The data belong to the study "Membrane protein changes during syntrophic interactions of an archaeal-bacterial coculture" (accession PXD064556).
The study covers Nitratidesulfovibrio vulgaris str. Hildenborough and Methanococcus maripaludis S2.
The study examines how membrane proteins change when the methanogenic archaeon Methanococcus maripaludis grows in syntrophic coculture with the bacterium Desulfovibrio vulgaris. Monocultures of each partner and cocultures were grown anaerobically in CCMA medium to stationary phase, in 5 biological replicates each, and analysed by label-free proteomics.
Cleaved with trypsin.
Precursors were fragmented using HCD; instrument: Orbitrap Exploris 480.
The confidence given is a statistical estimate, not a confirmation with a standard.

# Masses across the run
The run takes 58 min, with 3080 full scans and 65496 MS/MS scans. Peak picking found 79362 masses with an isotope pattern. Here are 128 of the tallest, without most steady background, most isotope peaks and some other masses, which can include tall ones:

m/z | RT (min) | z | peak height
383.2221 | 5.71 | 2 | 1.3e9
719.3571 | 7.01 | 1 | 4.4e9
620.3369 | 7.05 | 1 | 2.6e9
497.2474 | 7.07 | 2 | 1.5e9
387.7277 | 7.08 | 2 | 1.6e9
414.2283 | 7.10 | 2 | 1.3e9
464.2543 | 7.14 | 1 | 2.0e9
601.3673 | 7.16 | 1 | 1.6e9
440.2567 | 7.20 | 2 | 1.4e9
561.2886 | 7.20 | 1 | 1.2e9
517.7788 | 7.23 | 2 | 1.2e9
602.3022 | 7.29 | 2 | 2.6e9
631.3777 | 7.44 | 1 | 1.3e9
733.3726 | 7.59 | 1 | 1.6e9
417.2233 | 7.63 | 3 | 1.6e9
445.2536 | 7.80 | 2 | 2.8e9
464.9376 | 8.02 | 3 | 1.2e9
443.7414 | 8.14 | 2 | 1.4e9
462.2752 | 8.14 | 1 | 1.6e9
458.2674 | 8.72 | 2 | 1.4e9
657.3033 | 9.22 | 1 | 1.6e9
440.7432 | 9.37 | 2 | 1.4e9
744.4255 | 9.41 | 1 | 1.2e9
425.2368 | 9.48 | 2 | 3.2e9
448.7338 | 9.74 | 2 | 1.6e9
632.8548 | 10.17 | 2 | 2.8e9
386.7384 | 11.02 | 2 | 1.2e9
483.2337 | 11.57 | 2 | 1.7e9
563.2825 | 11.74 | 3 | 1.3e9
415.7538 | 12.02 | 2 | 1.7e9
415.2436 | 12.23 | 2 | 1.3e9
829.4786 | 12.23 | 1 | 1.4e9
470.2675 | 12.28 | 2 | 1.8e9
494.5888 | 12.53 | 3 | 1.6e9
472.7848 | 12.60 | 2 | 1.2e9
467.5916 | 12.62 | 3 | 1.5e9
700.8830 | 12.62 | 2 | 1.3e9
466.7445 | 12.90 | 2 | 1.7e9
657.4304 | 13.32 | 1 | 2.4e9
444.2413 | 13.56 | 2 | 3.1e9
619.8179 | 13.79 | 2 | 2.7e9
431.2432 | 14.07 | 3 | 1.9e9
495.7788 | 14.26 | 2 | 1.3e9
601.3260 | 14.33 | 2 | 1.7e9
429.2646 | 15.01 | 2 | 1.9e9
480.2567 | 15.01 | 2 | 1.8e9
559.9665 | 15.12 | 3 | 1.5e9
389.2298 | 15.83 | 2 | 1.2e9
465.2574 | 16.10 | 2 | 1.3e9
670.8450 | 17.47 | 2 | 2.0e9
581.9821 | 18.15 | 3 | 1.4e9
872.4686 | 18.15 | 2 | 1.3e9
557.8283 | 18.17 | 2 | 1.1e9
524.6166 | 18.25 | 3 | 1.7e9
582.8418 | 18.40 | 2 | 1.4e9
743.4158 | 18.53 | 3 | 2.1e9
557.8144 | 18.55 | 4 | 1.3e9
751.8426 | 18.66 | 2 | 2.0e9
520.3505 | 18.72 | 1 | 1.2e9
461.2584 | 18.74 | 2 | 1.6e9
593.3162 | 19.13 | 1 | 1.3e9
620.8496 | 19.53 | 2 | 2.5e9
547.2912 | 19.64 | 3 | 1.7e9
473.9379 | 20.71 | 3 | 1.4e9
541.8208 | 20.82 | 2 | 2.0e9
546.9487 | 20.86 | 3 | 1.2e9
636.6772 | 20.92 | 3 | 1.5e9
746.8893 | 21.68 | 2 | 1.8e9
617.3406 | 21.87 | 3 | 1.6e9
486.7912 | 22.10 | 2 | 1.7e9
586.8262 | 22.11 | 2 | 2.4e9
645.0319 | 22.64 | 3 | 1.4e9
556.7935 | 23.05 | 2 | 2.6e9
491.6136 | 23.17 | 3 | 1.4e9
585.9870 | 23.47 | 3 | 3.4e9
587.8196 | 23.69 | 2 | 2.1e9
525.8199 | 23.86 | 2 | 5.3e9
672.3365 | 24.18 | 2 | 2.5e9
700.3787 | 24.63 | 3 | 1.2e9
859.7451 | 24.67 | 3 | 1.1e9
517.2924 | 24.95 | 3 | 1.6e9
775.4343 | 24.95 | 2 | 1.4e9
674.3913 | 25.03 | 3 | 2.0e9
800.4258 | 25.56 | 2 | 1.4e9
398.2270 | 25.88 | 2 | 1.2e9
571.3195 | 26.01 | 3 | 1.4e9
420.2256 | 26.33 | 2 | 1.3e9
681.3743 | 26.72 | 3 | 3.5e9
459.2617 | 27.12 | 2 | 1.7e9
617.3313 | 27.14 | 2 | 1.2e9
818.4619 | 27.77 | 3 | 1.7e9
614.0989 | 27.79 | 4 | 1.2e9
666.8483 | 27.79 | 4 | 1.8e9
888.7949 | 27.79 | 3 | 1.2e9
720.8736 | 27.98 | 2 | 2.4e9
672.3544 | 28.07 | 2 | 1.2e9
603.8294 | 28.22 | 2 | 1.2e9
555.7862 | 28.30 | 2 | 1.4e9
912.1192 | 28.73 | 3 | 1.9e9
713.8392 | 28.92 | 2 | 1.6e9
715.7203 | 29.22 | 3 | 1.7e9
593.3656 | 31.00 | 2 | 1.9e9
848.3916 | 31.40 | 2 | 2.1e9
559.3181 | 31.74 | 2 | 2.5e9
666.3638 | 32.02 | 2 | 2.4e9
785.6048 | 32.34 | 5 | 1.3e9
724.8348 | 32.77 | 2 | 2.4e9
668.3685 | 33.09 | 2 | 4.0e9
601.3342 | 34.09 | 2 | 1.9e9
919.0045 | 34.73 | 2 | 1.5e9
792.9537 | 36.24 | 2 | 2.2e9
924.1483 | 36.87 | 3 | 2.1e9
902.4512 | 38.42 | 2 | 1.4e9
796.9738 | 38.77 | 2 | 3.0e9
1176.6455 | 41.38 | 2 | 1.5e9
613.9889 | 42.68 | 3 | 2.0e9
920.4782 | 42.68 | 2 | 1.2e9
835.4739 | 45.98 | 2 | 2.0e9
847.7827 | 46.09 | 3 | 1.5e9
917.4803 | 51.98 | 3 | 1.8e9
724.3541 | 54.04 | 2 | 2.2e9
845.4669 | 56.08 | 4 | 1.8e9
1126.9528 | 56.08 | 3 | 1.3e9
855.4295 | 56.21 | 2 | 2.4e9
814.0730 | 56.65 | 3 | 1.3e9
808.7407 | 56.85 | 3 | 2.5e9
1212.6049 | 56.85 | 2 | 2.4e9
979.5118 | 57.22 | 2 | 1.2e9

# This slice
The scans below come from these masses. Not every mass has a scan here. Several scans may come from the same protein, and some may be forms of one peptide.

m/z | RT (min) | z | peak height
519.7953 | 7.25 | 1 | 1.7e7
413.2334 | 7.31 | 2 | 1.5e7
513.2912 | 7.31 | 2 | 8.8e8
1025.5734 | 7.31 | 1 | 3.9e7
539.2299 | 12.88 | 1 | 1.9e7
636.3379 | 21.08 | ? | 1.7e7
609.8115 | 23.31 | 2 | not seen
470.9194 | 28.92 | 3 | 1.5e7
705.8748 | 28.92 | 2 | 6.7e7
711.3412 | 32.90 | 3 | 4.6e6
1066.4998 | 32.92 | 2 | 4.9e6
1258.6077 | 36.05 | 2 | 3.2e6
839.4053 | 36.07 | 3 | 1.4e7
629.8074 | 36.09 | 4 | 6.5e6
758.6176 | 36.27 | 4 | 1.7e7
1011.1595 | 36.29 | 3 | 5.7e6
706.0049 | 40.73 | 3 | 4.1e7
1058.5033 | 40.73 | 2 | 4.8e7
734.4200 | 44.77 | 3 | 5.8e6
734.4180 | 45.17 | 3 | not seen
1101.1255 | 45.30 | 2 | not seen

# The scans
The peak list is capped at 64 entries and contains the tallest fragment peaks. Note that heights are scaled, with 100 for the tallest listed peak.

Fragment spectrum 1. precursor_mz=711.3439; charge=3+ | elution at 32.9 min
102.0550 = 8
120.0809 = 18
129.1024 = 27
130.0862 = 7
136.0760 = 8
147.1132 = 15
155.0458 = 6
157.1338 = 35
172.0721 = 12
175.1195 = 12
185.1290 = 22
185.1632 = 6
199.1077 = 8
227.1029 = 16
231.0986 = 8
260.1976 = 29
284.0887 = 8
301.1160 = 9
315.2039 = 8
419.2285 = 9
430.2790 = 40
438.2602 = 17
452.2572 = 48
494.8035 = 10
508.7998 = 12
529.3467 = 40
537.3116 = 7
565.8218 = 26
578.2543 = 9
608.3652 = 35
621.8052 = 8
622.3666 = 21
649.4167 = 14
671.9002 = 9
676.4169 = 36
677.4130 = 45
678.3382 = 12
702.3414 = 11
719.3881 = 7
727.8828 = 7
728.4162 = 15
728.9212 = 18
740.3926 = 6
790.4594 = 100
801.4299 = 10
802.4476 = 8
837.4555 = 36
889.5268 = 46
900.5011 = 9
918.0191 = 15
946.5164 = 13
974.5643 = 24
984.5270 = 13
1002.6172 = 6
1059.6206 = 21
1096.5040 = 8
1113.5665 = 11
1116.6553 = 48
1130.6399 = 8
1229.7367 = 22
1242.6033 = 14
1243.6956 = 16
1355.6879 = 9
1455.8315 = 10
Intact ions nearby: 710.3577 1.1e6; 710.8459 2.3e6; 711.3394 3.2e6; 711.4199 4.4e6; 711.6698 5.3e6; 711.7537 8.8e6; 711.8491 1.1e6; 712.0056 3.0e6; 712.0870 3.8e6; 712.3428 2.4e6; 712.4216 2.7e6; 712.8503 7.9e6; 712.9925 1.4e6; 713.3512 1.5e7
Candidate: GNEM[Oxidation]TEVIEEFPHLDDIK
P(correct): 0.90
Other contenders: none in contention
Source protein: A-type ATP synthase subunit A (atpA, Q6LYE7)
Fragment annotation: y7 (837.4555) | y2 (260.1976) | y1-H2O (129.1024) | imm. F (120.0809) | y1 (147.1132) | y10 (1242.6033) | b2 (172.0721) | y9 (1113.5665) | y11 (1355.6879) | b3 (301.1160) | y7++ (419.2285) | imm. E (102.0550) | b3-NH3 (284.0887) | y10++ (621.8052) | y12++ (727.8828) | y1-NH3 (130.0862) | y6 (740.3926) | b2-NH3 (155.0458)
Apparently also in the isolation window: ALLKNHPEIGGLVNFVGVVR/3 at m/z 711.42, with y1 (175.1195) | b2 (185.1290) | y4 (430.2790) | y5 (529.3467) | y6 (676.4169) | b6 (677.4130) | y7 (790.4594) | y8 (889.5268) | y9 (1002.6172) | y11 (1116.6553) | b11 (1130.6399) | y12 (1229.7367) | y14 (1455.8315)

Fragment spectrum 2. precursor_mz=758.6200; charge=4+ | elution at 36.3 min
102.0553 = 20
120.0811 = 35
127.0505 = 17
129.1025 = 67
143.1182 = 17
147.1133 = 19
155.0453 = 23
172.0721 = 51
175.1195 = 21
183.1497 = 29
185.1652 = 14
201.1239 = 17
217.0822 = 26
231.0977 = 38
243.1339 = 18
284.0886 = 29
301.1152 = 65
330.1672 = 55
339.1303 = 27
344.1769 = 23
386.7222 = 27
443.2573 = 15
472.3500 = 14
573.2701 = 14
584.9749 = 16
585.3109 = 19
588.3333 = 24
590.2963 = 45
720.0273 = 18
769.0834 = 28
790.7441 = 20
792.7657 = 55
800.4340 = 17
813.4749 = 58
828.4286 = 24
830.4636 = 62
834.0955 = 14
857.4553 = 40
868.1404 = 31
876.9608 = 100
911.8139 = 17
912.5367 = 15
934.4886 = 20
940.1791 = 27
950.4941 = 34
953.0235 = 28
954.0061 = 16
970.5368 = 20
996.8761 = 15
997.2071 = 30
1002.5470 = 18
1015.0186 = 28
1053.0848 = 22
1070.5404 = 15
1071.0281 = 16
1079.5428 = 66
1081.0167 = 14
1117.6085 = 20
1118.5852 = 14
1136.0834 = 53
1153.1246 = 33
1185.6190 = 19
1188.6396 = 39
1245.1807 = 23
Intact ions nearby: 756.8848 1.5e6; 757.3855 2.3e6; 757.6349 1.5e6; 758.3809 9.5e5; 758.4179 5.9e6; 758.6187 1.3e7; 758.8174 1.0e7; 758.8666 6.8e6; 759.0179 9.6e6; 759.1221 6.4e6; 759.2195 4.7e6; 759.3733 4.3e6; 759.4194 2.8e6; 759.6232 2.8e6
Candidate: GNEMTEVIEEFPHLDDIKTGNKLMDR
P(correct): 0.90
Other contenders: none in contention
Source protein: A-type ATP synthase subunit A (atpA, Q6LYE7)
Fragment annotation: y15++ (876.9608) | y18++ (1079.5428) | b3 (301.1152) | internal-TEV (330.1672) | y19++ (1136.0834) | b2 (172.0721) | imm. F (120.0811) | y16++ (950.4941) | b3-NH3 (284.0886) | y17++ (1015.0186) | y14++ (828.4286) | y10++ (588.3333) | b2-NH3 (155.0453) | y1 (175.1195) | y8 (934.4886) | y20+++ (790.7441) | imm. E (102.0553) | y15+++ iso1 (585.3109) | y20++ (1185.6190) | y18+++ (720.0273) | y15+++ (584.9749) | y18-NH3++ (1071.0281) | y18-H2O++ (1070.5404)

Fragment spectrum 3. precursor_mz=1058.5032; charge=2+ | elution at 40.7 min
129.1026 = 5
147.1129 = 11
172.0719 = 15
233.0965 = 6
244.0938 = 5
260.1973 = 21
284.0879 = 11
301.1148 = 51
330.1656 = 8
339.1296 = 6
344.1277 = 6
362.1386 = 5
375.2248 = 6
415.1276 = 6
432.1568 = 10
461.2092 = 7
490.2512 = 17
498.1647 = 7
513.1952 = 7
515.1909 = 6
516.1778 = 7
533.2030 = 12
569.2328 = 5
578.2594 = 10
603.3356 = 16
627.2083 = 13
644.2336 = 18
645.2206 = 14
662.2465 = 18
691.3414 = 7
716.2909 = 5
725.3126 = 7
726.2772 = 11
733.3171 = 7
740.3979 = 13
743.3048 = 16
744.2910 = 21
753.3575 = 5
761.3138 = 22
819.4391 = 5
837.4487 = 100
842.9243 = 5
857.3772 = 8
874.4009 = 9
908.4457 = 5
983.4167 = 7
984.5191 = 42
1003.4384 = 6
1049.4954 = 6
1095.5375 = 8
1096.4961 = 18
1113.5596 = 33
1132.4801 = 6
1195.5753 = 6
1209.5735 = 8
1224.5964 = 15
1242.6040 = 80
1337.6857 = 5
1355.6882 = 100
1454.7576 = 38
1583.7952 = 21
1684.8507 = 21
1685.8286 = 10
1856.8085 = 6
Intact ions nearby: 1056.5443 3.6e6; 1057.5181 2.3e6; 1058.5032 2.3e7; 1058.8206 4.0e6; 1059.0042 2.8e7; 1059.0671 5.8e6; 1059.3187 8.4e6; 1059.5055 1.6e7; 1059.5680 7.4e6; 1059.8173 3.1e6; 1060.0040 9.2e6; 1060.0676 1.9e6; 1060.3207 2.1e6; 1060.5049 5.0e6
Against scan 1, the neutral mass is about 16.02 Da lighter. Shared peaks include scan 1's b3, y1, y2, y6, y7, y9, y10 and y11.
Candidate: GNEMTEVIEEFPHLDDIK
P(correct): 0.99
Other contenders: none in contention
Source protein: A-type ATP synthase subunit A (atpA, Q6LYE7)
Fragment annotation: y11 (1355.6882) | y7 (837.4487) | y10 (1242.6040) | b3 (301.1148) | y8 (984.5191) | y12 (1454.7576) | y9 (1113.5596) | b7 (761.3138) | y2 (260.1973) | y14 (1684.8507) | b7-NH3 (744.2910) | y13 (1583.7952) | b6-H2O (644.2336) | b6 (662.2465) | y4 (490.2512) | b7-H2O (743.3048) | y5 (603.3356) | b2 (172.0719) | y10-H2O (1224.5964) | b6-NH3 (645.2206) | y6 (740.3979) | b5 (533.2030) | b3-NH3 (284.0879) | y1 (147.1129) | b4 (432.1568) | internal-PHLDD (578.2594) | b8 (874.4009) | internal-TEV (330.1656) | b8-NH3 (857.3772) | internal-PHLDDI (691.3414) | b5-NH3 (516.1778) | a7 (733.3171) | internal-MTEV (461.2092) | internal-EMT-H2O (344.1277) | b5-H2O (515.1909) | b4-NH3 (415.1276) | b9 (1003.4384) | b10 (1132.4801) | internal-MT (233.0965) | parent-H2O++ (1049.4954) | b16 (1856.8085) | y3 (375.2248) | internal-EMT (362.1386) | y7-H2O (819.4391) | y14++ (842.9243) | y1-H2O (129.1026) | y11-H2O (1337.6857) | internal-NE (244.0938) | y15++ (908.4457)

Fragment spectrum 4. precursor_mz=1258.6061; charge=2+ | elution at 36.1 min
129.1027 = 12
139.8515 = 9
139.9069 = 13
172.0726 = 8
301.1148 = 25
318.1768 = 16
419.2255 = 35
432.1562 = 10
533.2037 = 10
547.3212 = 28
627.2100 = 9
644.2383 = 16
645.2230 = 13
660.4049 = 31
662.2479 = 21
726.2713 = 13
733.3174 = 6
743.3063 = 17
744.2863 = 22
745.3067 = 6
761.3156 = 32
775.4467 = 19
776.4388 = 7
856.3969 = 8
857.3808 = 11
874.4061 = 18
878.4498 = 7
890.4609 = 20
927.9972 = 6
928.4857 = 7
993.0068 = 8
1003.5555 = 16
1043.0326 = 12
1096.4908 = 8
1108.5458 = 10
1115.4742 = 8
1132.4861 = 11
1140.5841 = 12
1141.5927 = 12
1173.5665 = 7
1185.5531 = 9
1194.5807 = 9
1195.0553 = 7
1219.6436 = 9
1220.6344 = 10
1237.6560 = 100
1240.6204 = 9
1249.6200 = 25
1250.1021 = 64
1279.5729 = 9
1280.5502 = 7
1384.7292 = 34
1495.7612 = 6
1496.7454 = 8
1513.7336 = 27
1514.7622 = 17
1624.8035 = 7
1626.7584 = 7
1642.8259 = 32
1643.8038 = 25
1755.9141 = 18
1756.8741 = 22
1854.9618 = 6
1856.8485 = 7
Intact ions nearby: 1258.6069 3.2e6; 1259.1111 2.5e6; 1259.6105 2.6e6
Relative to scan 3, this peptide measures about 400.21 Da heavier. Recurring here: scan 3's b2, b3, b4, b5, b6, b7, b8 and b10. Moved by the same mass: that scan's y1 to 547.3212 (y5 here), y2 to 660.4049 (y6 here), y4 to 890.4609 (y8 here), y5 to 1003.5555 (y9 here), y7 to 1237.6560 (y11 here).
Candidate: GNEMTEVIEEFPHLDDIKTGNK
P(correct): 0.99
Other contenders: none in contention
Source protein: A-type ATP synthase subunit A (atpA, Q6LYE7)
Fragment annotation: y11 (1237.6560) | parent-NH3++ (1250.1021) | y4 (419.2255) | y12 (1384.7292) | y14 (1642.8259) | b7 (761.3156) | y6 (660.4049) | y5 (547.3212) | b3 (301.1148) | b7-NH3 (744.2863) | b6 (662.2479) | y8 (890.4609) | b8 (874.4061) | y15 (1755.9141) | b7-H2O (743.3063) | y3 (318.1768) | y9 (1003.5555) | b6-H2O (644.2383) | b6-NH3 (645.2230) | y18++ (1043.0326) | y1-H2O (129.1027) | b10 (1132.4861) | b8-NH3 (857.3808) | b5 (533.2037) | y19++ (1108.5458) | y11-NH3 (1220.6344) | b4 (432.1562) | b21++ (1185.5531) | y11-H2O (1219.6436) | b8-H2O (856.3969) | b2 (172.0726) | y13-NH3 (1496.7454) | b14 (1626.7584) | y14-H2O (1624.8035) | y15++ (878.4498) | y16++ (927.9972) | y13-H2O (1495.7612) | a7 (733.3174) | y16 (1854.9618)

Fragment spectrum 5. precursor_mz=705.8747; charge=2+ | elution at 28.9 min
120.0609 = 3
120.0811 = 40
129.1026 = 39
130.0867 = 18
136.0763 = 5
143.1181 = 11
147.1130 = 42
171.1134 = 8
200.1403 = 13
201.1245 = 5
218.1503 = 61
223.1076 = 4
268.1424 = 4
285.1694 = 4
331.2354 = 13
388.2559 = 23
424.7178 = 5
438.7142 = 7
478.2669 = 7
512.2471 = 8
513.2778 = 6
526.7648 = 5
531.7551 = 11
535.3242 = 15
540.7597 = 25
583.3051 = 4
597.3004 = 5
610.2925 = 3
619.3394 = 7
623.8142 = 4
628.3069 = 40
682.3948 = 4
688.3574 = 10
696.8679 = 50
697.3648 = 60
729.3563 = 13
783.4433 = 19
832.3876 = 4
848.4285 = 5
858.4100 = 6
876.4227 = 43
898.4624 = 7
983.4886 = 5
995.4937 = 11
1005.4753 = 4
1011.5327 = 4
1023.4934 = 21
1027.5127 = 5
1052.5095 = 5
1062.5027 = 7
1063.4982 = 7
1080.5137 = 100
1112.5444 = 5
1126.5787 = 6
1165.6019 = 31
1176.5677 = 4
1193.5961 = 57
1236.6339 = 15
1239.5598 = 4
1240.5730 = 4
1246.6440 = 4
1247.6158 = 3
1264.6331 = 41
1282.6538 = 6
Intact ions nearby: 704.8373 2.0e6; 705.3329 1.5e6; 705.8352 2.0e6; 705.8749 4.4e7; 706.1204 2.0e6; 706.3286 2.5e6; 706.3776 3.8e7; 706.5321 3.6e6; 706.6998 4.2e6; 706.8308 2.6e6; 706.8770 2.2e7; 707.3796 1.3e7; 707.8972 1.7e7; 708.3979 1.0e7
Candidate: QRVEDTFFGLAK
P(correct): 0.99
Other contenders: none in contention
Source protein: A-type ATP synthase subunit A (atpA, Q6LYE7)
Fragment annotation: b9 (1080.5137) | y2 (218.1503) | parent-NH3++ (697.3648) | b10 (1193.5961) | parent-H2O++ (696.8679) | b7 (876.4227) | y1 (147.1130) | b11 (1264.6331) | imm. F (120.0811) | b5 (628.3069) | y1-H2O (129.1026) | a10 (1165.6019) | b9++ (540.7597) | y4 (388.2559) | b8 (1023.4934) | y7 (783.4433) | y1-NH3 (130.0867) | y5 (535.3242) | a11 (1236.6339) | y2-H2O (200.1403) | y3 (331.2354) | b6 (729.3563) | internal-GL-CO (143.1181) | a8 (995.4937) | b9-H2O++ (531.7551) | internal-GL (171.1134) | b8++ (512.2471) | y8 (898.4624) | b7++ (438.7142) | b9-NH3 (1063.4982) | b9-H2O (1062.5027) | y10 (1126.5787) | b4 (513.2778) | b7-H2O (858.4100) | a7 (848.4285) | b10++ (597.3004) | y9 (1027.5127) | y2-NH3 (201.1245) | b2 (285.1694) | y6 (682.3948) | b10-NH3 (1176.5677) | b11-H2O++ (623.8142) | b2-NH3 (268.1424) | b8-H2O (1005.4753) | b5-H2O (610.2925) | b11-NH3 (1247.6158)

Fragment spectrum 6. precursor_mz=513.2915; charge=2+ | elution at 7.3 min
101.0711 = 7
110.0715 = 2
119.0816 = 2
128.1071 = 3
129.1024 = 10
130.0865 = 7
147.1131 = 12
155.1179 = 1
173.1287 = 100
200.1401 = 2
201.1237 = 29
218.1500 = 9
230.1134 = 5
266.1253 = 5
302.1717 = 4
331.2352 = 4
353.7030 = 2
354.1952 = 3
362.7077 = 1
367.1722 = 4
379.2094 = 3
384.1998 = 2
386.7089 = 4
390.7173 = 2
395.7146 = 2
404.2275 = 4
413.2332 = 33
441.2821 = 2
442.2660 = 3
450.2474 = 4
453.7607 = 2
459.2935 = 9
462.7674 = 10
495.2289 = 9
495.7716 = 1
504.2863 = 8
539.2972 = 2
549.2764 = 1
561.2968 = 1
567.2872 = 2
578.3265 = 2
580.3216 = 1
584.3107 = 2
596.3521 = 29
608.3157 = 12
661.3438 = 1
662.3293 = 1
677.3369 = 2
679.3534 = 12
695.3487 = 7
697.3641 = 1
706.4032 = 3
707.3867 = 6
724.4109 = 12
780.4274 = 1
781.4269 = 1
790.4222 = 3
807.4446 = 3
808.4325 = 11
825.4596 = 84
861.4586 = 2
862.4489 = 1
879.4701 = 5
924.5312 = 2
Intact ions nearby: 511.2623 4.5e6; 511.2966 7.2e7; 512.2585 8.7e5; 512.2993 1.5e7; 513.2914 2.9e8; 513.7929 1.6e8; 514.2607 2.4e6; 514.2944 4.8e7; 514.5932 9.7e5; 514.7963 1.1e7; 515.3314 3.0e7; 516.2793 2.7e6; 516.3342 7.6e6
Candidate: TVTQHQLAK
P(correct): 0.99
Other contenders: none in contention
Source protein: A-type ATP synthase subunit A (atpA, Q6LYE7)
Fragment annotation: a2 (173.1287) | y7 (825.4596) | y7++ (413.2332) | b2 (201.1237) | y5 (596.3521) | y1 (147.1131) | y6 (724.4109) | b7 (808.4325) | y8++ (462.7674) | y1-H2O (129.1024) | y2 (218.1500) | y4 (459.2935) | internal-TQHQ (495.2289) | parent-H2O++ (504.2863) | y1-NH3 (130.0865) | b6 (695.3487) | imm. Q (101.0711) | y6-NH3 (707.3867) | b8 (879.4701) | internal-QH (266.1253) | internal-TQ (230.1134) | y7-H2O++ (404.2275) | y3 (331.2352) | internal-TQH (367.1722) | internal-HQLA (450.2474) | b3 (302.1717) | internal-HQL (379.2094) | y4-NH3 (442.2660) | y7-H2O (807.4446) | y6-NH3++ (354.1952) | b7-H2O (790.4222) | y4-H2O (441.2821) | imm. H (110.0715) | b5 (567.2872) | a5 (539.2972) | y8 (924.5312) | y2-H2O (200.1401) | y8-H2O++ (453.7607) | b7-H2O++ (395.7146) | b8-H2O (861.4586) | b6-H2O (677.3369) | b8-NH3 (862.4489) | b5-H2O (549.2764) | y6++ (362.7077)

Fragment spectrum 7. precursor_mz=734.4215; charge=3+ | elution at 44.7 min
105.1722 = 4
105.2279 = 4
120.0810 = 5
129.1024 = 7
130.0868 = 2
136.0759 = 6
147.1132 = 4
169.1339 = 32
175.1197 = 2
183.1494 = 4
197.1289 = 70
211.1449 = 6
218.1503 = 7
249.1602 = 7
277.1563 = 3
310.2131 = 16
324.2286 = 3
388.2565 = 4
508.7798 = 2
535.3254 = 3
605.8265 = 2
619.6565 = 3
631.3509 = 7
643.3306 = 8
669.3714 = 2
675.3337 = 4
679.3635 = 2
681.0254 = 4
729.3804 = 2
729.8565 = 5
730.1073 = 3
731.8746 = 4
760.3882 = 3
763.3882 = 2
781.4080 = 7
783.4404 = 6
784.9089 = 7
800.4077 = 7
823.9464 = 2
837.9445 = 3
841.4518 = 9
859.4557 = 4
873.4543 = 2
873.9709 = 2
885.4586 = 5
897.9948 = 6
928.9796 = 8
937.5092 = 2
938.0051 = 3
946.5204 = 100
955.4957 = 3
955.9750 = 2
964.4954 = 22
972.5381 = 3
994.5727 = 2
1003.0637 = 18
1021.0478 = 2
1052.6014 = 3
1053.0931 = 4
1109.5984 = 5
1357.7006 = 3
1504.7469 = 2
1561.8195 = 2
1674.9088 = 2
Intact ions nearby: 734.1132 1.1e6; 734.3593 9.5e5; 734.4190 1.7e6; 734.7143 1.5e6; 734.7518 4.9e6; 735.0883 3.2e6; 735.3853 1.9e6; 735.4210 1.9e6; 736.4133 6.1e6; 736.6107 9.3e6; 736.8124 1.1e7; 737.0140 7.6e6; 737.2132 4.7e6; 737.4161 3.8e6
Relative to scan 5, this peptide measures about 790.51 Da heavier. Recurring here: that scan's y1, y2, y4, y5 and y7.
Candidate: PVIPLITGQRVEDTFFGLAK
P(correct): 0.99
Other contenders: none in contention
Source protein: A-type ATP synthase subunit A (atpA, Q6LYE7)
Fragment annotation: y17++ (946.5204) | b2 (197.1289) | a2 (169.1339) | y18++ (1003.0637) | b3 (310.2131) | y15++ (841.4518) | y14++ (784.9089) | y2 (218.1503) | y17+++ (631.3509) | y1-H2O (129.1024) | y16++ (897.9948) | internal-IP (211.1449) | y7 (783.4404) | imm. F (120.0810) | y1 (147.1132) | y4 (388.2565) | internal-IP-CO (183.1494) | y17-NH3++ (938.0051) | y19++ (1052.6014) | internal-IPL (324.2286) | y5 (535.3254) | y17-H2O++ (937.5092) | y1-NH3 (130.0868)

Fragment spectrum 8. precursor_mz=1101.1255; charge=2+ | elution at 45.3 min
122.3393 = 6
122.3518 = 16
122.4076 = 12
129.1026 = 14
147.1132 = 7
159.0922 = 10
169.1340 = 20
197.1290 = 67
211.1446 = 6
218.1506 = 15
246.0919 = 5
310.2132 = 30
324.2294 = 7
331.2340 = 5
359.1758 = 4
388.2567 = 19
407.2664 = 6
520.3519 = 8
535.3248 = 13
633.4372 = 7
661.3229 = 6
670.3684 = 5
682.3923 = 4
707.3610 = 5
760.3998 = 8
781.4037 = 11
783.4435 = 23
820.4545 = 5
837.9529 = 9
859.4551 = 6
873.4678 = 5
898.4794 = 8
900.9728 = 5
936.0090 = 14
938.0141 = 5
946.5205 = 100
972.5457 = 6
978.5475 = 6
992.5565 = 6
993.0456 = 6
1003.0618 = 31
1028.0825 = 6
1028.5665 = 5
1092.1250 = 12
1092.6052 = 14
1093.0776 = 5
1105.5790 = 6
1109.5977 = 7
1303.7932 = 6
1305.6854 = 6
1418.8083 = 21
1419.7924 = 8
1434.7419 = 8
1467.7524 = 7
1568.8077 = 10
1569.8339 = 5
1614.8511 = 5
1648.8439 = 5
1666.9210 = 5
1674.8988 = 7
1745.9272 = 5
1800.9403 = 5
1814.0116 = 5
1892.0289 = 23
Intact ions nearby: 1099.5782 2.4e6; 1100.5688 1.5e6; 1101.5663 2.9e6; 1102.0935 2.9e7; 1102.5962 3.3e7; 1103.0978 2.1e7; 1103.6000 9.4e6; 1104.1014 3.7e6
The same neutral mass as scan 7, in a different charge state. Recurring here: scan 7's b3, y1, y2, y4, y5, y7, y17++ and y18++.
Candidate: PVIPLITGQRVEDTFFGLAK
P(correct): 0.99
Other contenders: none in contention
Source protein: A-type ATP synthase subunit A (atpA, Q6LYE7)
Fragment annotation: y17++ (946.5205) | b2 (197.1290) | y18++ (1003.0618) | b3 (310.2132) | y7 (783.4435) | y17 (1892.0289) | b13 (1418.8083) | a2 (169.1340) | y4 (388.2567) | y2 (218.1506) | b17++ (936.0090) | y1-H2O (129.1026) | parent-NH3++ (1092.6052) | y5 (535.3248) | parent-H2O++ (1092.1250) | y14 (1568.8077) | y8 (898.4794) | b5 (520.3519) | y13 (1467.7524) | y1 (147.1132) | b6 (633.4372) | internal-IPL (324.2294) | internal-IP (211.1446) | b18++ (992.5565) | b4 (407.2664) | b19++ (1028.0825) | b12 (1303.7932) | y3 (331.2340) | y17-NH3++ (938.0141) | b15 (1666.9210) | b16 (1814.0116) | y6 (682.3923)

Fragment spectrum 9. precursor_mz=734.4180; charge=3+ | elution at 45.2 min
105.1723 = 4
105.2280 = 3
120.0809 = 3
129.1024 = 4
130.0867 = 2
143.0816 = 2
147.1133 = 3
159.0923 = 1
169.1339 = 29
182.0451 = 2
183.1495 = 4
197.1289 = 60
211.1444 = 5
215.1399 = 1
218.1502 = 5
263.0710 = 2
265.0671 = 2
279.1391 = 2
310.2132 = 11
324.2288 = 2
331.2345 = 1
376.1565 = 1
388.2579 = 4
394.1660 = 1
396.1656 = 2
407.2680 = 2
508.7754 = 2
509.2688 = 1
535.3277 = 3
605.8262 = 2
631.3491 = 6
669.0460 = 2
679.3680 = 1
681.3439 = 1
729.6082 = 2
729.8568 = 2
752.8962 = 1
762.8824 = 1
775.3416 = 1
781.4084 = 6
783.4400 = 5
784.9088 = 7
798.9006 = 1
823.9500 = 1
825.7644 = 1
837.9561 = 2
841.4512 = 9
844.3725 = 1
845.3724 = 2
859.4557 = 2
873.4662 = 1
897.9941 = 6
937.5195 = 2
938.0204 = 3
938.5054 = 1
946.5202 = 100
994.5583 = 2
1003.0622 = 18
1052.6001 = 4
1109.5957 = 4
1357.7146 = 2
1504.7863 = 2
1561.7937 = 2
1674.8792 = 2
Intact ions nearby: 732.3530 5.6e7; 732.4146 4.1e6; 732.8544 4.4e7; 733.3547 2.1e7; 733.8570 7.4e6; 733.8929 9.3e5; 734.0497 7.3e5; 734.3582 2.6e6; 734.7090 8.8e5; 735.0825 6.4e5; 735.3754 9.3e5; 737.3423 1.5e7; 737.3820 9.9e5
The same neutral mass as scan 8, at another charge and at about the same time. Shared peaks include scan 8's y1, y2, y3, y4, y5, y7, y17++ and y18++.
Candidate: PVIPLITGQRVEDTFFGLAK
P(correct): 0.99
Other contenders: none in contention
Source protein: A-type ATP synthase subunit A (atpA, Q6LYE7)
Fragment annotation: y17++ (946.5202) | b2 (197.1289) | a2 (169.1339) | y18++ (1003.0622) | b3 (310.2132) | y15++ (841.4512) | y14++ (784.9088) | y16++ (897.9941) | y17+++ (631.3491) | y7 (783.4400) | y2 (218.1502) | internal-IP (211.1444) | y19++ (1052.6001) | y1-H2O (129.1024) | y4 (388.2579) | internal-IP-CO (183.1495) | y1 (147.1133) | imm. F (120.0809) | y17-H2O++ iso1 (938.0204) | y5 (535.3277) | y17-H2O++ (937.5195) | internal-IPL (324.2288) | y18+++ (669.0460) | y1-NH3 (130.0867) | y18-NH3++ (994.5583) | b4 (407.2680) | y3 (331.2345) | internal-IT (215.1399)

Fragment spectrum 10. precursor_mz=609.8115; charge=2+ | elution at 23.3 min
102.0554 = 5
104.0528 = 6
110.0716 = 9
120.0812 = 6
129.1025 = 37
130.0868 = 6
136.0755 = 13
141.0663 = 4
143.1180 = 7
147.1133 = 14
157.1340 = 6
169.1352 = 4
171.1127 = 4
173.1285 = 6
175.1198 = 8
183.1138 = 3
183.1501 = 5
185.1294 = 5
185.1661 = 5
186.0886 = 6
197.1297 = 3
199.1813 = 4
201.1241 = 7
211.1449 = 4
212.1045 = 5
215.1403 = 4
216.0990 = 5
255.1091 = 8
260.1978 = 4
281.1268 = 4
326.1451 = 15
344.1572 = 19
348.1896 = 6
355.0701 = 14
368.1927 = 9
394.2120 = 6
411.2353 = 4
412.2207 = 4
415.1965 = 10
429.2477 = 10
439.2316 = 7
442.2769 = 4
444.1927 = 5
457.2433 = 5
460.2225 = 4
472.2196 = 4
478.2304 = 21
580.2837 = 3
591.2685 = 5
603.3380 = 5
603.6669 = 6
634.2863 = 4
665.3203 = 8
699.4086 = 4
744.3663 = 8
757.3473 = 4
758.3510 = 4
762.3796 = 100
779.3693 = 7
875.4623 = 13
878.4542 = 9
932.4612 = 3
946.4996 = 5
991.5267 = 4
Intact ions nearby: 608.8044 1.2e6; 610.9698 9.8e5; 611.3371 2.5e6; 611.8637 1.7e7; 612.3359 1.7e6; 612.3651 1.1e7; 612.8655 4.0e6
Candidate: GGASAIP[Oxidation]GPFGSGK
P(correct): 0.45
Other contenders: GGASAIPGP[Oxidation]FGSGK, 0.30
The fragments leave the site open.
Source protein: A-type ATP synthase subunit A (atpA, Q6LYE7), if the peptide is right
Fragment annotation for the first candidate: y8 (762.3796) | y1-H2O (129.1025) | y5-NH3 (478.2304) | b5 (344.1572) | b5-H2O (326.1451) | y1 (147.1133) | y9 (875.4623) | internal-P[Oxidation]GPF (415.1965) | a6 (429.2477) | y8-H2O (744.3663) | b4-H2O (255.1091) | b6-H2O (439.2316) | internal-AI-CO (157.1340) | y1-NH3 (130.0868) | imm. F (120.0812) | b3 (186.0886) | y4 (348.1896) | y10 (946.4996) | b6 (457.2433) | internal-AI (185.1294) | internal-GAS (216.0990) | internal-P[Oxidation]GPFG (472.2196)

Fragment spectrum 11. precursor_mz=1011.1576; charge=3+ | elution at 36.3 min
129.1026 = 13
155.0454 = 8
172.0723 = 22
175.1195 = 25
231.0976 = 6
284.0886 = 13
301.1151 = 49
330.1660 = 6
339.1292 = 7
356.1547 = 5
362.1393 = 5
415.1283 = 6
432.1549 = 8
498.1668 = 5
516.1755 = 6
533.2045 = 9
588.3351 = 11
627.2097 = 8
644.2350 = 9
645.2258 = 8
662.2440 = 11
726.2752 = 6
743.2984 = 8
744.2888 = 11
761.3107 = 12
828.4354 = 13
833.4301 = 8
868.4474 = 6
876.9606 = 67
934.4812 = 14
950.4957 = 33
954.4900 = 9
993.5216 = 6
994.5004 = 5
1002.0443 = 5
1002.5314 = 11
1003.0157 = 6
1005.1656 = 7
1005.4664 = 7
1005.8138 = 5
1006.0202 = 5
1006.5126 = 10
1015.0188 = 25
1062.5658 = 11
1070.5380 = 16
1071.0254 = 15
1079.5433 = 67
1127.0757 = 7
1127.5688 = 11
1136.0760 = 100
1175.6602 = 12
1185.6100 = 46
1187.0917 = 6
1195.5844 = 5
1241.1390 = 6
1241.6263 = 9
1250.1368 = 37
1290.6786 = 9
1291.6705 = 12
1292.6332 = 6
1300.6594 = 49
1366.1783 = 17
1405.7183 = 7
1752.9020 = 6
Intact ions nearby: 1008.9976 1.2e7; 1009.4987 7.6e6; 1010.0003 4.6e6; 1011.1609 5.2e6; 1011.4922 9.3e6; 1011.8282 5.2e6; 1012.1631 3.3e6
The same neutral mass as scan 2, at another charge and at about the same time. Shared peaks include that scan's y10++, y14++, y15++, y16++, y17++, y18++, y19++ and y20++.
Candidate: GNEMTEVIEEFPHLDDIKTGNKLMDR
P(correct): 0.99
Other contenders: none in contention
Source protein: A-type ATP synthase subunit A (atpA, Q6LYE7)
Fragment annotation: y19++ (1136.0760) | y15++ (876.9606) | y18++ (1079.5433) | b3 (301.1151) | y22++ (1300.6594) | y20++ (1185.6100) | y21++ (1250.1368) | y16++ (950.4957) | y17++ (1015.0188) | y1 (175.1195) | b2 (172.0723) | y23++ (1366.1783) | y18-H2O++ (1070.5380) | y18-NH3++ (1071.0254) | y8 (934.4812) | b3-NH3 (284.0886) | y14++ (828.4354) | y10 (1175.6602) | y22-H2O++ (1291.6705) | b7 (761.3107) | b7-NH3 (744.2888) | y19-NH3++ (1127.5688) | y10++ (588.3351) | b6 (662.2440) | y9 (1062.5658) | y17-NH3++ (1006.5126) | y21-NH3++ (1241.6263) | b6-H2O (644.2350) | y11 (1290.6786) | b5 (533.2045) | b6-NH3 (645.2258) | b7-H2O (743.2984) | y7 (833.4301) | b4 (432.1549) | b2-NH3 (155.0454) | y12 (1405.7183) | y19-H2O++ (1127.0757) | parent-H2O+++ (1005.1656) | y15 (1752.9020) | y15-NH3++ (868.4474) | internal-TEV (330.1660) | b5-NH3 (516.1755) | b4-NH3 (415.1283) | internal-TE (231.0976) | y21-H2O++ (1241.1390) | y17-H2O++ (1006.0202) | internal-EMT (362.1393)

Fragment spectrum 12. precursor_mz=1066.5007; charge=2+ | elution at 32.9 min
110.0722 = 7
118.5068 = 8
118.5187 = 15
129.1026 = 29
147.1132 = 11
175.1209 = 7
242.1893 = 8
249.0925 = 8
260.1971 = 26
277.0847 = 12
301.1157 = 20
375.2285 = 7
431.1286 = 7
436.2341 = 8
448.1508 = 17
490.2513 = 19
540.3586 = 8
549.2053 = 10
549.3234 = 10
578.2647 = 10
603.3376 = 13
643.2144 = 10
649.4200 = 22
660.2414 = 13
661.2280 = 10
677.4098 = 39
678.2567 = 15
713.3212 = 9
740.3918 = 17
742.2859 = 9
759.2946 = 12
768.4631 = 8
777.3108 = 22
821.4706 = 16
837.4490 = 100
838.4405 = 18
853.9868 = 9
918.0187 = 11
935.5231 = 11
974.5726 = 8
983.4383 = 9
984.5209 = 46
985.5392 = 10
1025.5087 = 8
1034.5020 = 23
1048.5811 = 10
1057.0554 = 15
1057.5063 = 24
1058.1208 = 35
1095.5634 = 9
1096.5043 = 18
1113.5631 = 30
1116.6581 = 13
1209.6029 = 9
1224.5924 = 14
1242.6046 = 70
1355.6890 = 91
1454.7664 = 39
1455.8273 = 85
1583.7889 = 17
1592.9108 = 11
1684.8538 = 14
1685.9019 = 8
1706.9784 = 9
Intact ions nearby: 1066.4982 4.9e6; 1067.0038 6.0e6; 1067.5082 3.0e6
The same neutral mass as scan 1, in a different charge state and at about the same time. Recurring here: that scan's b3, y1, y2, y6, y7, y9, y10 and y11.
Candidate: GNEM[Oxidation]TEVIEEFPHLDDIK
P(correct): 0.99
Other contenders: none in contention
Source protein: A-type ATP synthase subunit A (atpA, Q6LYE7)
Fragment annotation: y7 (837.4490) | y11 (1355.6890) | y10 (1242.6046) | y8 (984.5209) | y12 (1454.7664) | y9 (1113.5631) | y1-H2O (129.1026) | y2 (260.1971) | parent-H2O++ (1057.5063) | parent-CH4SO++ (1034.5020) | b7 (777.3108) | b3 (301.1157) | y4 (490.2513) | b4 (448.1508) | y13 (1583.7889) | y6 (740.3918) | y14 (1684.8538) | y10-H2O (1224.5924) | y5 (603.3376) | b7-H2O (759.2946) | internal-EM[Oxidation] (277.0847) | y1 (147.1132) | b5 (549.2053) | y9-H2O (1095.5634) | y2-H2O (242.1893) | internal-M[Oxidation]T (249.0925) | y3 (375.2285) | imm. H (110.0722) | b4-NH3 (431.1286)

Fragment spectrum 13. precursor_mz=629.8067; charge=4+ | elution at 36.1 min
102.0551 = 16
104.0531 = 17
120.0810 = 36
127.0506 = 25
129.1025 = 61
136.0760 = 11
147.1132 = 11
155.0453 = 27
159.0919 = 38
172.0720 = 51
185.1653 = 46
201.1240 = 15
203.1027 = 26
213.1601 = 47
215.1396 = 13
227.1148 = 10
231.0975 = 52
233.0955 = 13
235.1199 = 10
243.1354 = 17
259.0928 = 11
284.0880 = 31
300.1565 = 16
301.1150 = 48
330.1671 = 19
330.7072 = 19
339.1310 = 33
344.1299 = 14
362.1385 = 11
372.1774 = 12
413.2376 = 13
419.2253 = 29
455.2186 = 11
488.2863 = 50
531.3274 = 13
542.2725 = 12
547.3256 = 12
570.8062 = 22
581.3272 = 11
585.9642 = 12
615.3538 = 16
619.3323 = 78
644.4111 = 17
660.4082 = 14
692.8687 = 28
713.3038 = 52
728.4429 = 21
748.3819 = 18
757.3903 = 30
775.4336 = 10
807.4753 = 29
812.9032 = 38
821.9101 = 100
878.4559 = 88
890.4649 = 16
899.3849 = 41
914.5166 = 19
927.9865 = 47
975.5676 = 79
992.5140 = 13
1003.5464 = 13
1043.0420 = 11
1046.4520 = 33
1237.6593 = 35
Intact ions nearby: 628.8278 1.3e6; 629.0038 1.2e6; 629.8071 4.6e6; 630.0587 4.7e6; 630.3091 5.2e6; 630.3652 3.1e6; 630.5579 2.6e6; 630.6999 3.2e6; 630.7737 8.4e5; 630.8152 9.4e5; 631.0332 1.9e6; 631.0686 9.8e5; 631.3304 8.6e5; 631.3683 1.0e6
The same neutral mass as scan 4, in a different charge state and at about the same time. Shared peaks include scan 4's y5, y6, y8, y9, y11, y15++, y16++ and y18++.
Candidate: GNEMTEVIEEFPHLDDIKTGNK
P(correct): 0.99
Other contenders: none in contention
Source protein: A-type ATP synthase subunit A (atpA, Q6LYE7)
Fragment annotation: y14++ (821.9101) | y15++ (878.4559) | y11++ (619.3323) | y1-H2O (129.1025) | internal-TE (231.0975) | b2 (172.0720) | b3 (301.1150) | y16++ (927.9865) | internal-VI (213.1601) | internal-VI-CO (185.1653) | y14-H2O++ (812.9032) | imm. F (120.0810) | y11 (1237.6593) | b3-NH3 (284.0880) | y13++ (757.3903) | y4 (419.2253) | y12++ (692.8687) | b2-NH3 (155.0453) | internal-TE-CO (203.1027) | y10++ (570.8062) | internal-TEV (330.1671) | y6++ (330.7072) | y13-H2O++ (748.3819) | imm. M (104.0531) | internal-IE (243.1354) | imm. E (102.0551) | y8 (890.4649) | internal-EMT-H2O (344.1299) | y6 (660.4082) | y9 (1003.5464) | y17++ (992.5140) | internal-IE-CO (215.1396) | internal-MT (233.0955) | internal-IEE (372.1774) | y5 (547.3256) | y15+++ (585.9642) | internal-EE (259.0928) | internal-EMT (362.1385) | y18++ (1043.0420) | y1 (147.1132) | internal-PH (235.1199) | y7 (775.4336)
Apparently also in the isolation window: MKEIILWPAYIDLKR/3 at m/z 630.36, with y4 (531.3274) | b5 (615.3538) | y5 (644.4111) | b6 (728.4429) | y6 (807.4753) | b7 (914.5166) | y8 (975.5676)

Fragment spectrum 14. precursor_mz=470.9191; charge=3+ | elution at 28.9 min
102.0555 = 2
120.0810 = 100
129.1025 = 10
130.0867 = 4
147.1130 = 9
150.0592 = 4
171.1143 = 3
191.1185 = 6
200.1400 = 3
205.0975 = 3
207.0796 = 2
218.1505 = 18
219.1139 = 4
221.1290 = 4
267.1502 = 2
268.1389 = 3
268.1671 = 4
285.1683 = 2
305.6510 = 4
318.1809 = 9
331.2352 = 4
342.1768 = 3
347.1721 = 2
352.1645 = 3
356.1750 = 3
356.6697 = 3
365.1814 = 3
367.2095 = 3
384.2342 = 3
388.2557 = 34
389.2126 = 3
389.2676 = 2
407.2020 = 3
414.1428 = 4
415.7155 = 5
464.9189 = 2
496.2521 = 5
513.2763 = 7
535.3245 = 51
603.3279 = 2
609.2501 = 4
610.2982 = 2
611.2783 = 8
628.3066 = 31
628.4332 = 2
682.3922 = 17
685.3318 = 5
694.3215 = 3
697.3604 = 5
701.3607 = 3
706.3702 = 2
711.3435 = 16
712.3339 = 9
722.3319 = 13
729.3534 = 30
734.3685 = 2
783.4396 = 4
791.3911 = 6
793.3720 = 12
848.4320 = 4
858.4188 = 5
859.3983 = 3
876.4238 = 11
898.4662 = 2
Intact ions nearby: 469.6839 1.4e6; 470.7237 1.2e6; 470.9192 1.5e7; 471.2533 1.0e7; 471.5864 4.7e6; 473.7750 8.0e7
Same neutral mass as scan 5, in a different charge state and at about the same time. Recurring here: scan 5's y1, y2, y3, y4, y5, y6, y7 and y8.
Candidate: QRVEDTFFGLAK
P(correct): 0.99
Other contenders: none in contention
Source protein: A-type ATP synthase subunit A (atpA, Q6LYE7)
Fragment annotation: imm. F (120.0810) | y5 (535.3245) | y4 (388.2557) | b5 (628.3066) | b6 (729.3534) | y2 (218.1505) | y6 (682.3922) | b6-H2O (711.3435) | b7 (876.4238) | y1-H2O (129.1025) | internal-FGL (318.1809) | b6-NH3 (712.3339) | y1 (147.1130) | b5-NH3 (611.2783) | b4 (513.2763) | b7-H2O (858.4188) | b4-NH3 (496.2521) | y5++ (268.1671) | a7 (848.4320) | y3 (331.2352) | y1-NH3 (130.0867) | y7 (783.4396) | b5-H2O++ (305.6510) | b6-H2O++ (356.1750) | internal-FG (205.0975) | b6++ (365.1814) | b3-NH3 (367.2095) | internal-GL (171.1143) | b7-NH3 (859.3983) | a6 (701.3607) | b2-NH3 (268.1389) | b3 (384.2342) | b6-NH3++ (356.6697) | y2-H2O (200.1400) | internal-FFG (352.1645) | b5-H2O (610.2982) | y8 (898.4662) | b2 (285.1683) | parent-H2O+++ (464.9189) | imm. E (102.0555)

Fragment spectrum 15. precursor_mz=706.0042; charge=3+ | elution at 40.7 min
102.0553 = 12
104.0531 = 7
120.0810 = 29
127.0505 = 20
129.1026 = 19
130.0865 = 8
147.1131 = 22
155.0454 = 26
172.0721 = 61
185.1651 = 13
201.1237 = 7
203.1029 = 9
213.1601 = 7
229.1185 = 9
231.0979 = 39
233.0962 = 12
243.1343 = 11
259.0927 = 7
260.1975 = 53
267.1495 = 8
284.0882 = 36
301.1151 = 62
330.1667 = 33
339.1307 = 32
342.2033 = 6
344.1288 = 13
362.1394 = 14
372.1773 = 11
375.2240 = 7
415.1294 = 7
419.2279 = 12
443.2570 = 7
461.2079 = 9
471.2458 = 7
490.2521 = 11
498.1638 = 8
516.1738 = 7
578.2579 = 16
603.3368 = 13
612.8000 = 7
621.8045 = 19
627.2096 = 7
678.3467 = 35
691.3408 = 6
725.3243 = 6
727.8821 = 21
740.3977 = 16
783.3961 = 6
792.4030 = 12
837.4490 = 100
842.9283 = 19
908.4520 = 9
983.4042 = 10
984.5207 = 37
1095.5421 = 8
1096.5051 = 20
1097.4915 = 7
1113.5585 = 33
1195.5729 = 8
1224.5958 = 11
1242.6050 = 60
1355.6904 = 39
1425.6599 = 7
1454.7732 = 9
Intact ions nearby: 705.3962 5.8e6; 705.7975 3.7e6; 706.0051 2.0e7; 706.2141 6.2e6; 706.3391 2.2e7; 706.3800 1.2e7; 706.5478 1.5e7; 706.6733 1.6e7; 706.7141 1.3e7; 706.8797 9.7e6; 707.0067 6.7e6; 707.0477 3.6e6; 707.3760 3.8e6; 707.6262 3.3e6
Same neutral mass as scan 3, at another charge and at about the same time. Recurring here: scan 3's y6, y7, y8, y9, y10, y11, y14++ and y15++.
Candidate: GNEMTEVIEEFPHLDDIK
P(correct): 0.99
Other contenders: none in contention
Source protein: A-type ATP synthase subunit A (atpA, Q6LYE7)
Fragment annotation: y7 (837.4490) | b3 (301.1151) | b2 (172.0721) | y10 (1242.6050) | y2 (260.1975) | internal-TE (231.0979) | y11 (1355.6904) | y8 (984.5207) | b3-NH3 (284.0882) | y11++ (678.3467) | y9 (1113.5585) | internal-TEV (330.1667) | imm. F (120.0810) | b2-NH3 (155.0454) | y1 (147.1131) | y12++ (727.8821) | y14++ (842.9283) | y1-H2O (129.1026) | y10++ (621.8045) | internal-PHLDD (578.2579) | y6 (740.3977) | internal-EMT (362.1394) | y5 (603.3368) | internal-EMT-H2O (344.1288) | internal-VI-CO (185.1651) | imm. E (102.0553) | y7++ (419.2279) | y13++ (792.4030) | internal-MT (233.0962) | internal-IEE (372.1773) | internal-IE (243.1343) | y4 (490.2521) | y10-H2O (1224.5958) | y15++ (908.4520) | internal-MTEV (461.2079) | internal-TE-CO (203.1029) | internal-EV (229.1185) | y9-H2O (1095.5421) | y1-NH3 (130.0865) | internal-EV-CO (201.1237) | b4-NH3 (415.1294) | y10-H2O++ (612.8000) | internal-EE (259.0927) | b5-NH3 (516.1738) | internal-VI (213.1601) | y3 (375.2240) | internal-EVIE (471.2458) | imm. M (104.0531) | internal-PHLDDI (691.3408) | y13-H2O++ (783.3961) | internal-EVI (342.2033)

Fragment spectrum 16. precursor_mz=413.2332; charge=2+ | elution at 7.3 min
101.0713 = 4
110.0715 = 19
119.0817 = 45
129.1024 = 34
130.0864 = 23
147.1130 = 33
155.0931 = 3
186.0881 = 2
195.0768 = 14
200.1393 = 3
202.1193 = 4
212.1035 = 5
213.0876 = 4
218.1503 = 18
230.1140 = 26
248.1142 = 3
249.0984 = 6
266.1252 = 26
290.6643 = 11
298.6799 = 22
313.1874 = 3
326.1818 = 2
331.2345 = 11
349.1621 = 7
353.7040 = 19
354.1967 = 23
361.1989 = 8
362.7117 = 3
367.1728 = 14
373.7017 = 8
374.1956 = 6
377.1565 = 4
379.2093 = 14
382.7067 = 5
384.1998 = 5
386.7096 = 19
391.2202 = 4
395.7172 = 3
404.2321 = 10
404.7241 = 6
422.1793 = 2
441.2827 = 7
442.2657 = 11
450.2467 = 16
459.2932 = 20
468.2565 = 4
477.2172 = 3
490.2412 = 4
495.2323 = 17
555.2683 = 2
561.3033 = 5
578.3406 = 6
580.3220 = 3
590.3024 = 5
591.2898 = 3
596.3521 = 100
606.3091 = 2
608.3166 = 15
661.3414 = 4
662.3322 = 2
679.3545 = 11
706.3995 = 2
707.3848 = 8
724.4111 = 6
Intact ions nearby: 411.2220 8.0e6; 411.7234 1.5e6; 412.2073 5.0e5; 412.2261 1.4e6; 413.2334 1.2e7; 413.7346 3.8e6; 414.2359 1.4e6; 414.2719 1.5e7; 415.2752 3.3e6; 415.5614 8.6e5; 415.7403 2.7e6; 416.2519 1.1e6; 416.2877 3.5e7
Compared with scan 6, the neutral mass is about 200.12 Da lighter. The two peak together, so the shorter may have broken off the longer in the ion source. Recurring here: scan 6's y1, y2, y3, y4, y5, y6 and y6++. Shifted by that mass: scan 6's b5 to 367.1728 (b3 here), b6 to 495.2323 (b4 here), b7 to 608.3166 (b5 here), b8 to 679.3545 (b6 here).
Candidate: TQHQLAK
P(correct): 0.99
Other contenders: none in contention
Source protein: A-type ATP synthase subunit A (atpA, Q6LYE7)
Fragment annotation: y5 (596.3521) | y1-H2O (129.1024) | y1 (147.1130) | internal-QH (266.1252) | b2 (230.1140) | y6-NH3++ (354.1967) | y1-NH3 (130.0864) | y5++ (298.6799) | y4 (459.2932) | imm. H (110.0715) | y2 (218.1503) | b4 (495.2323) | internal-HQLA (450.2467) | b5 (608.3166) | internal-HQL (379.2093) | b3 (367.1728) | y4-NH3 (442.2657) | y3 (331.2345) | b6 (679.3545) | parent-H2O++ (404.2321) | y6-NH3 (707.3848) | y4-H2O (441.2827) | b3-H2O (349.1621) | parent-NH3++ (404.7241) | y6 (724.4111) | b5-H2O (590.3024) | b2-H2O (212.1035) | b6-H2O (661.3414) | b2-NH3 (213.0876) | imm. Q (101.0713) | a2 (202.1193) | y6++ (362.7117) | y2-H2O (200.1393) | internal-QLA (313.1874) | b4-H2O (477.2172) | b5-NH3 (591.2898) | a5 (580.3220) | b6-NH3 (662.3322)

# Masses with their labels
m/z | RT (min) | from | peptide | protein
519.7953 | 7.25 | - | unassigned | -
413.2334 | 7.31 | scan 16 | TQHQLAK | atpA
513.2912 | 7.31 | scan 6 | TVTQHQLAK | atpA
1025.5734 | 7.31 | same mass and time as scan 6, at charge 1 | TVTQHQLAK | atpA
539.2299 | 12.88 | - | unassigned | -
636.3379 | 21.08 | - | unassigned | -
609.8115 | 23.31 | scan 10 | GGASAIP[Oxidation]GPFGSGK (only a guess) | atpA, if the peptide is right
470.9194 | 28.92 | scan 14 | QRVEDTFFGLAK | atpA
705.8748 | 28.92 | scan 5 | QRVEDTFFGLAK | atpA
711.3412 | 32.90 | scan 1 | GNEM[Oxidation]TEVIEEFPHLDDIK | atpA
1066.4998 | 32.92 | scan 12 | GNEM[Oxidation]TEVIEEFPHLDDIK | atpA
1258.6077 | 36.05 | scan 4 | GNEMTEVIEEFPHLDDIKTGNK | atpA
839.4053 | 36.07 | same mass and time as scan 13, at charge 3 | GNEMTEVIEEFPHLDDIKTGNK | atpA
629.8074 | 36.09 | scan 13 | GNEMTEVIEEFPHLDDIKTGNK | atpA
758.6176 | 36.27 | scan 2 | GNEMTEVIEEFPHLDDIKTGNKLMDR | atpA
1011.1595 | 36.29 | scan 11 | GNEMTEVIEEFPHLDDIKTGNKLMDR | atpA
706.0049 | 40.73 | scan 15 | GNEMTEVIEEFPHLDDIK | atpA
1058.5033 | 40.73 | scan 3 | GNEMTEVIEEFPHLDDIK | atpA
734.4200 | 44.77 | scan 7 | PVIPLITGQRVEDTFFGLAK | atpA
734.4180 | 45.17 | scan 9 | PVIPLITGQRVEDTFFGLAK | atpA
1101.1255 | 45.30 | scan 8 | PVIPLITGQRVEDTFFGLAK | atpA

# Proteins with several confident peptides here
- Scans 1, 2, 3, 4, 5, 6, 7, 8, 9, 11, 12, 13, 14, 15 and 16: 7 peptides of A-type ATP synthase subunit A (atpA, Q6LYE7). These scans cover residues 205-224, 239-247 and 263-288 of its 586 residues. Scan 10 may belong here too.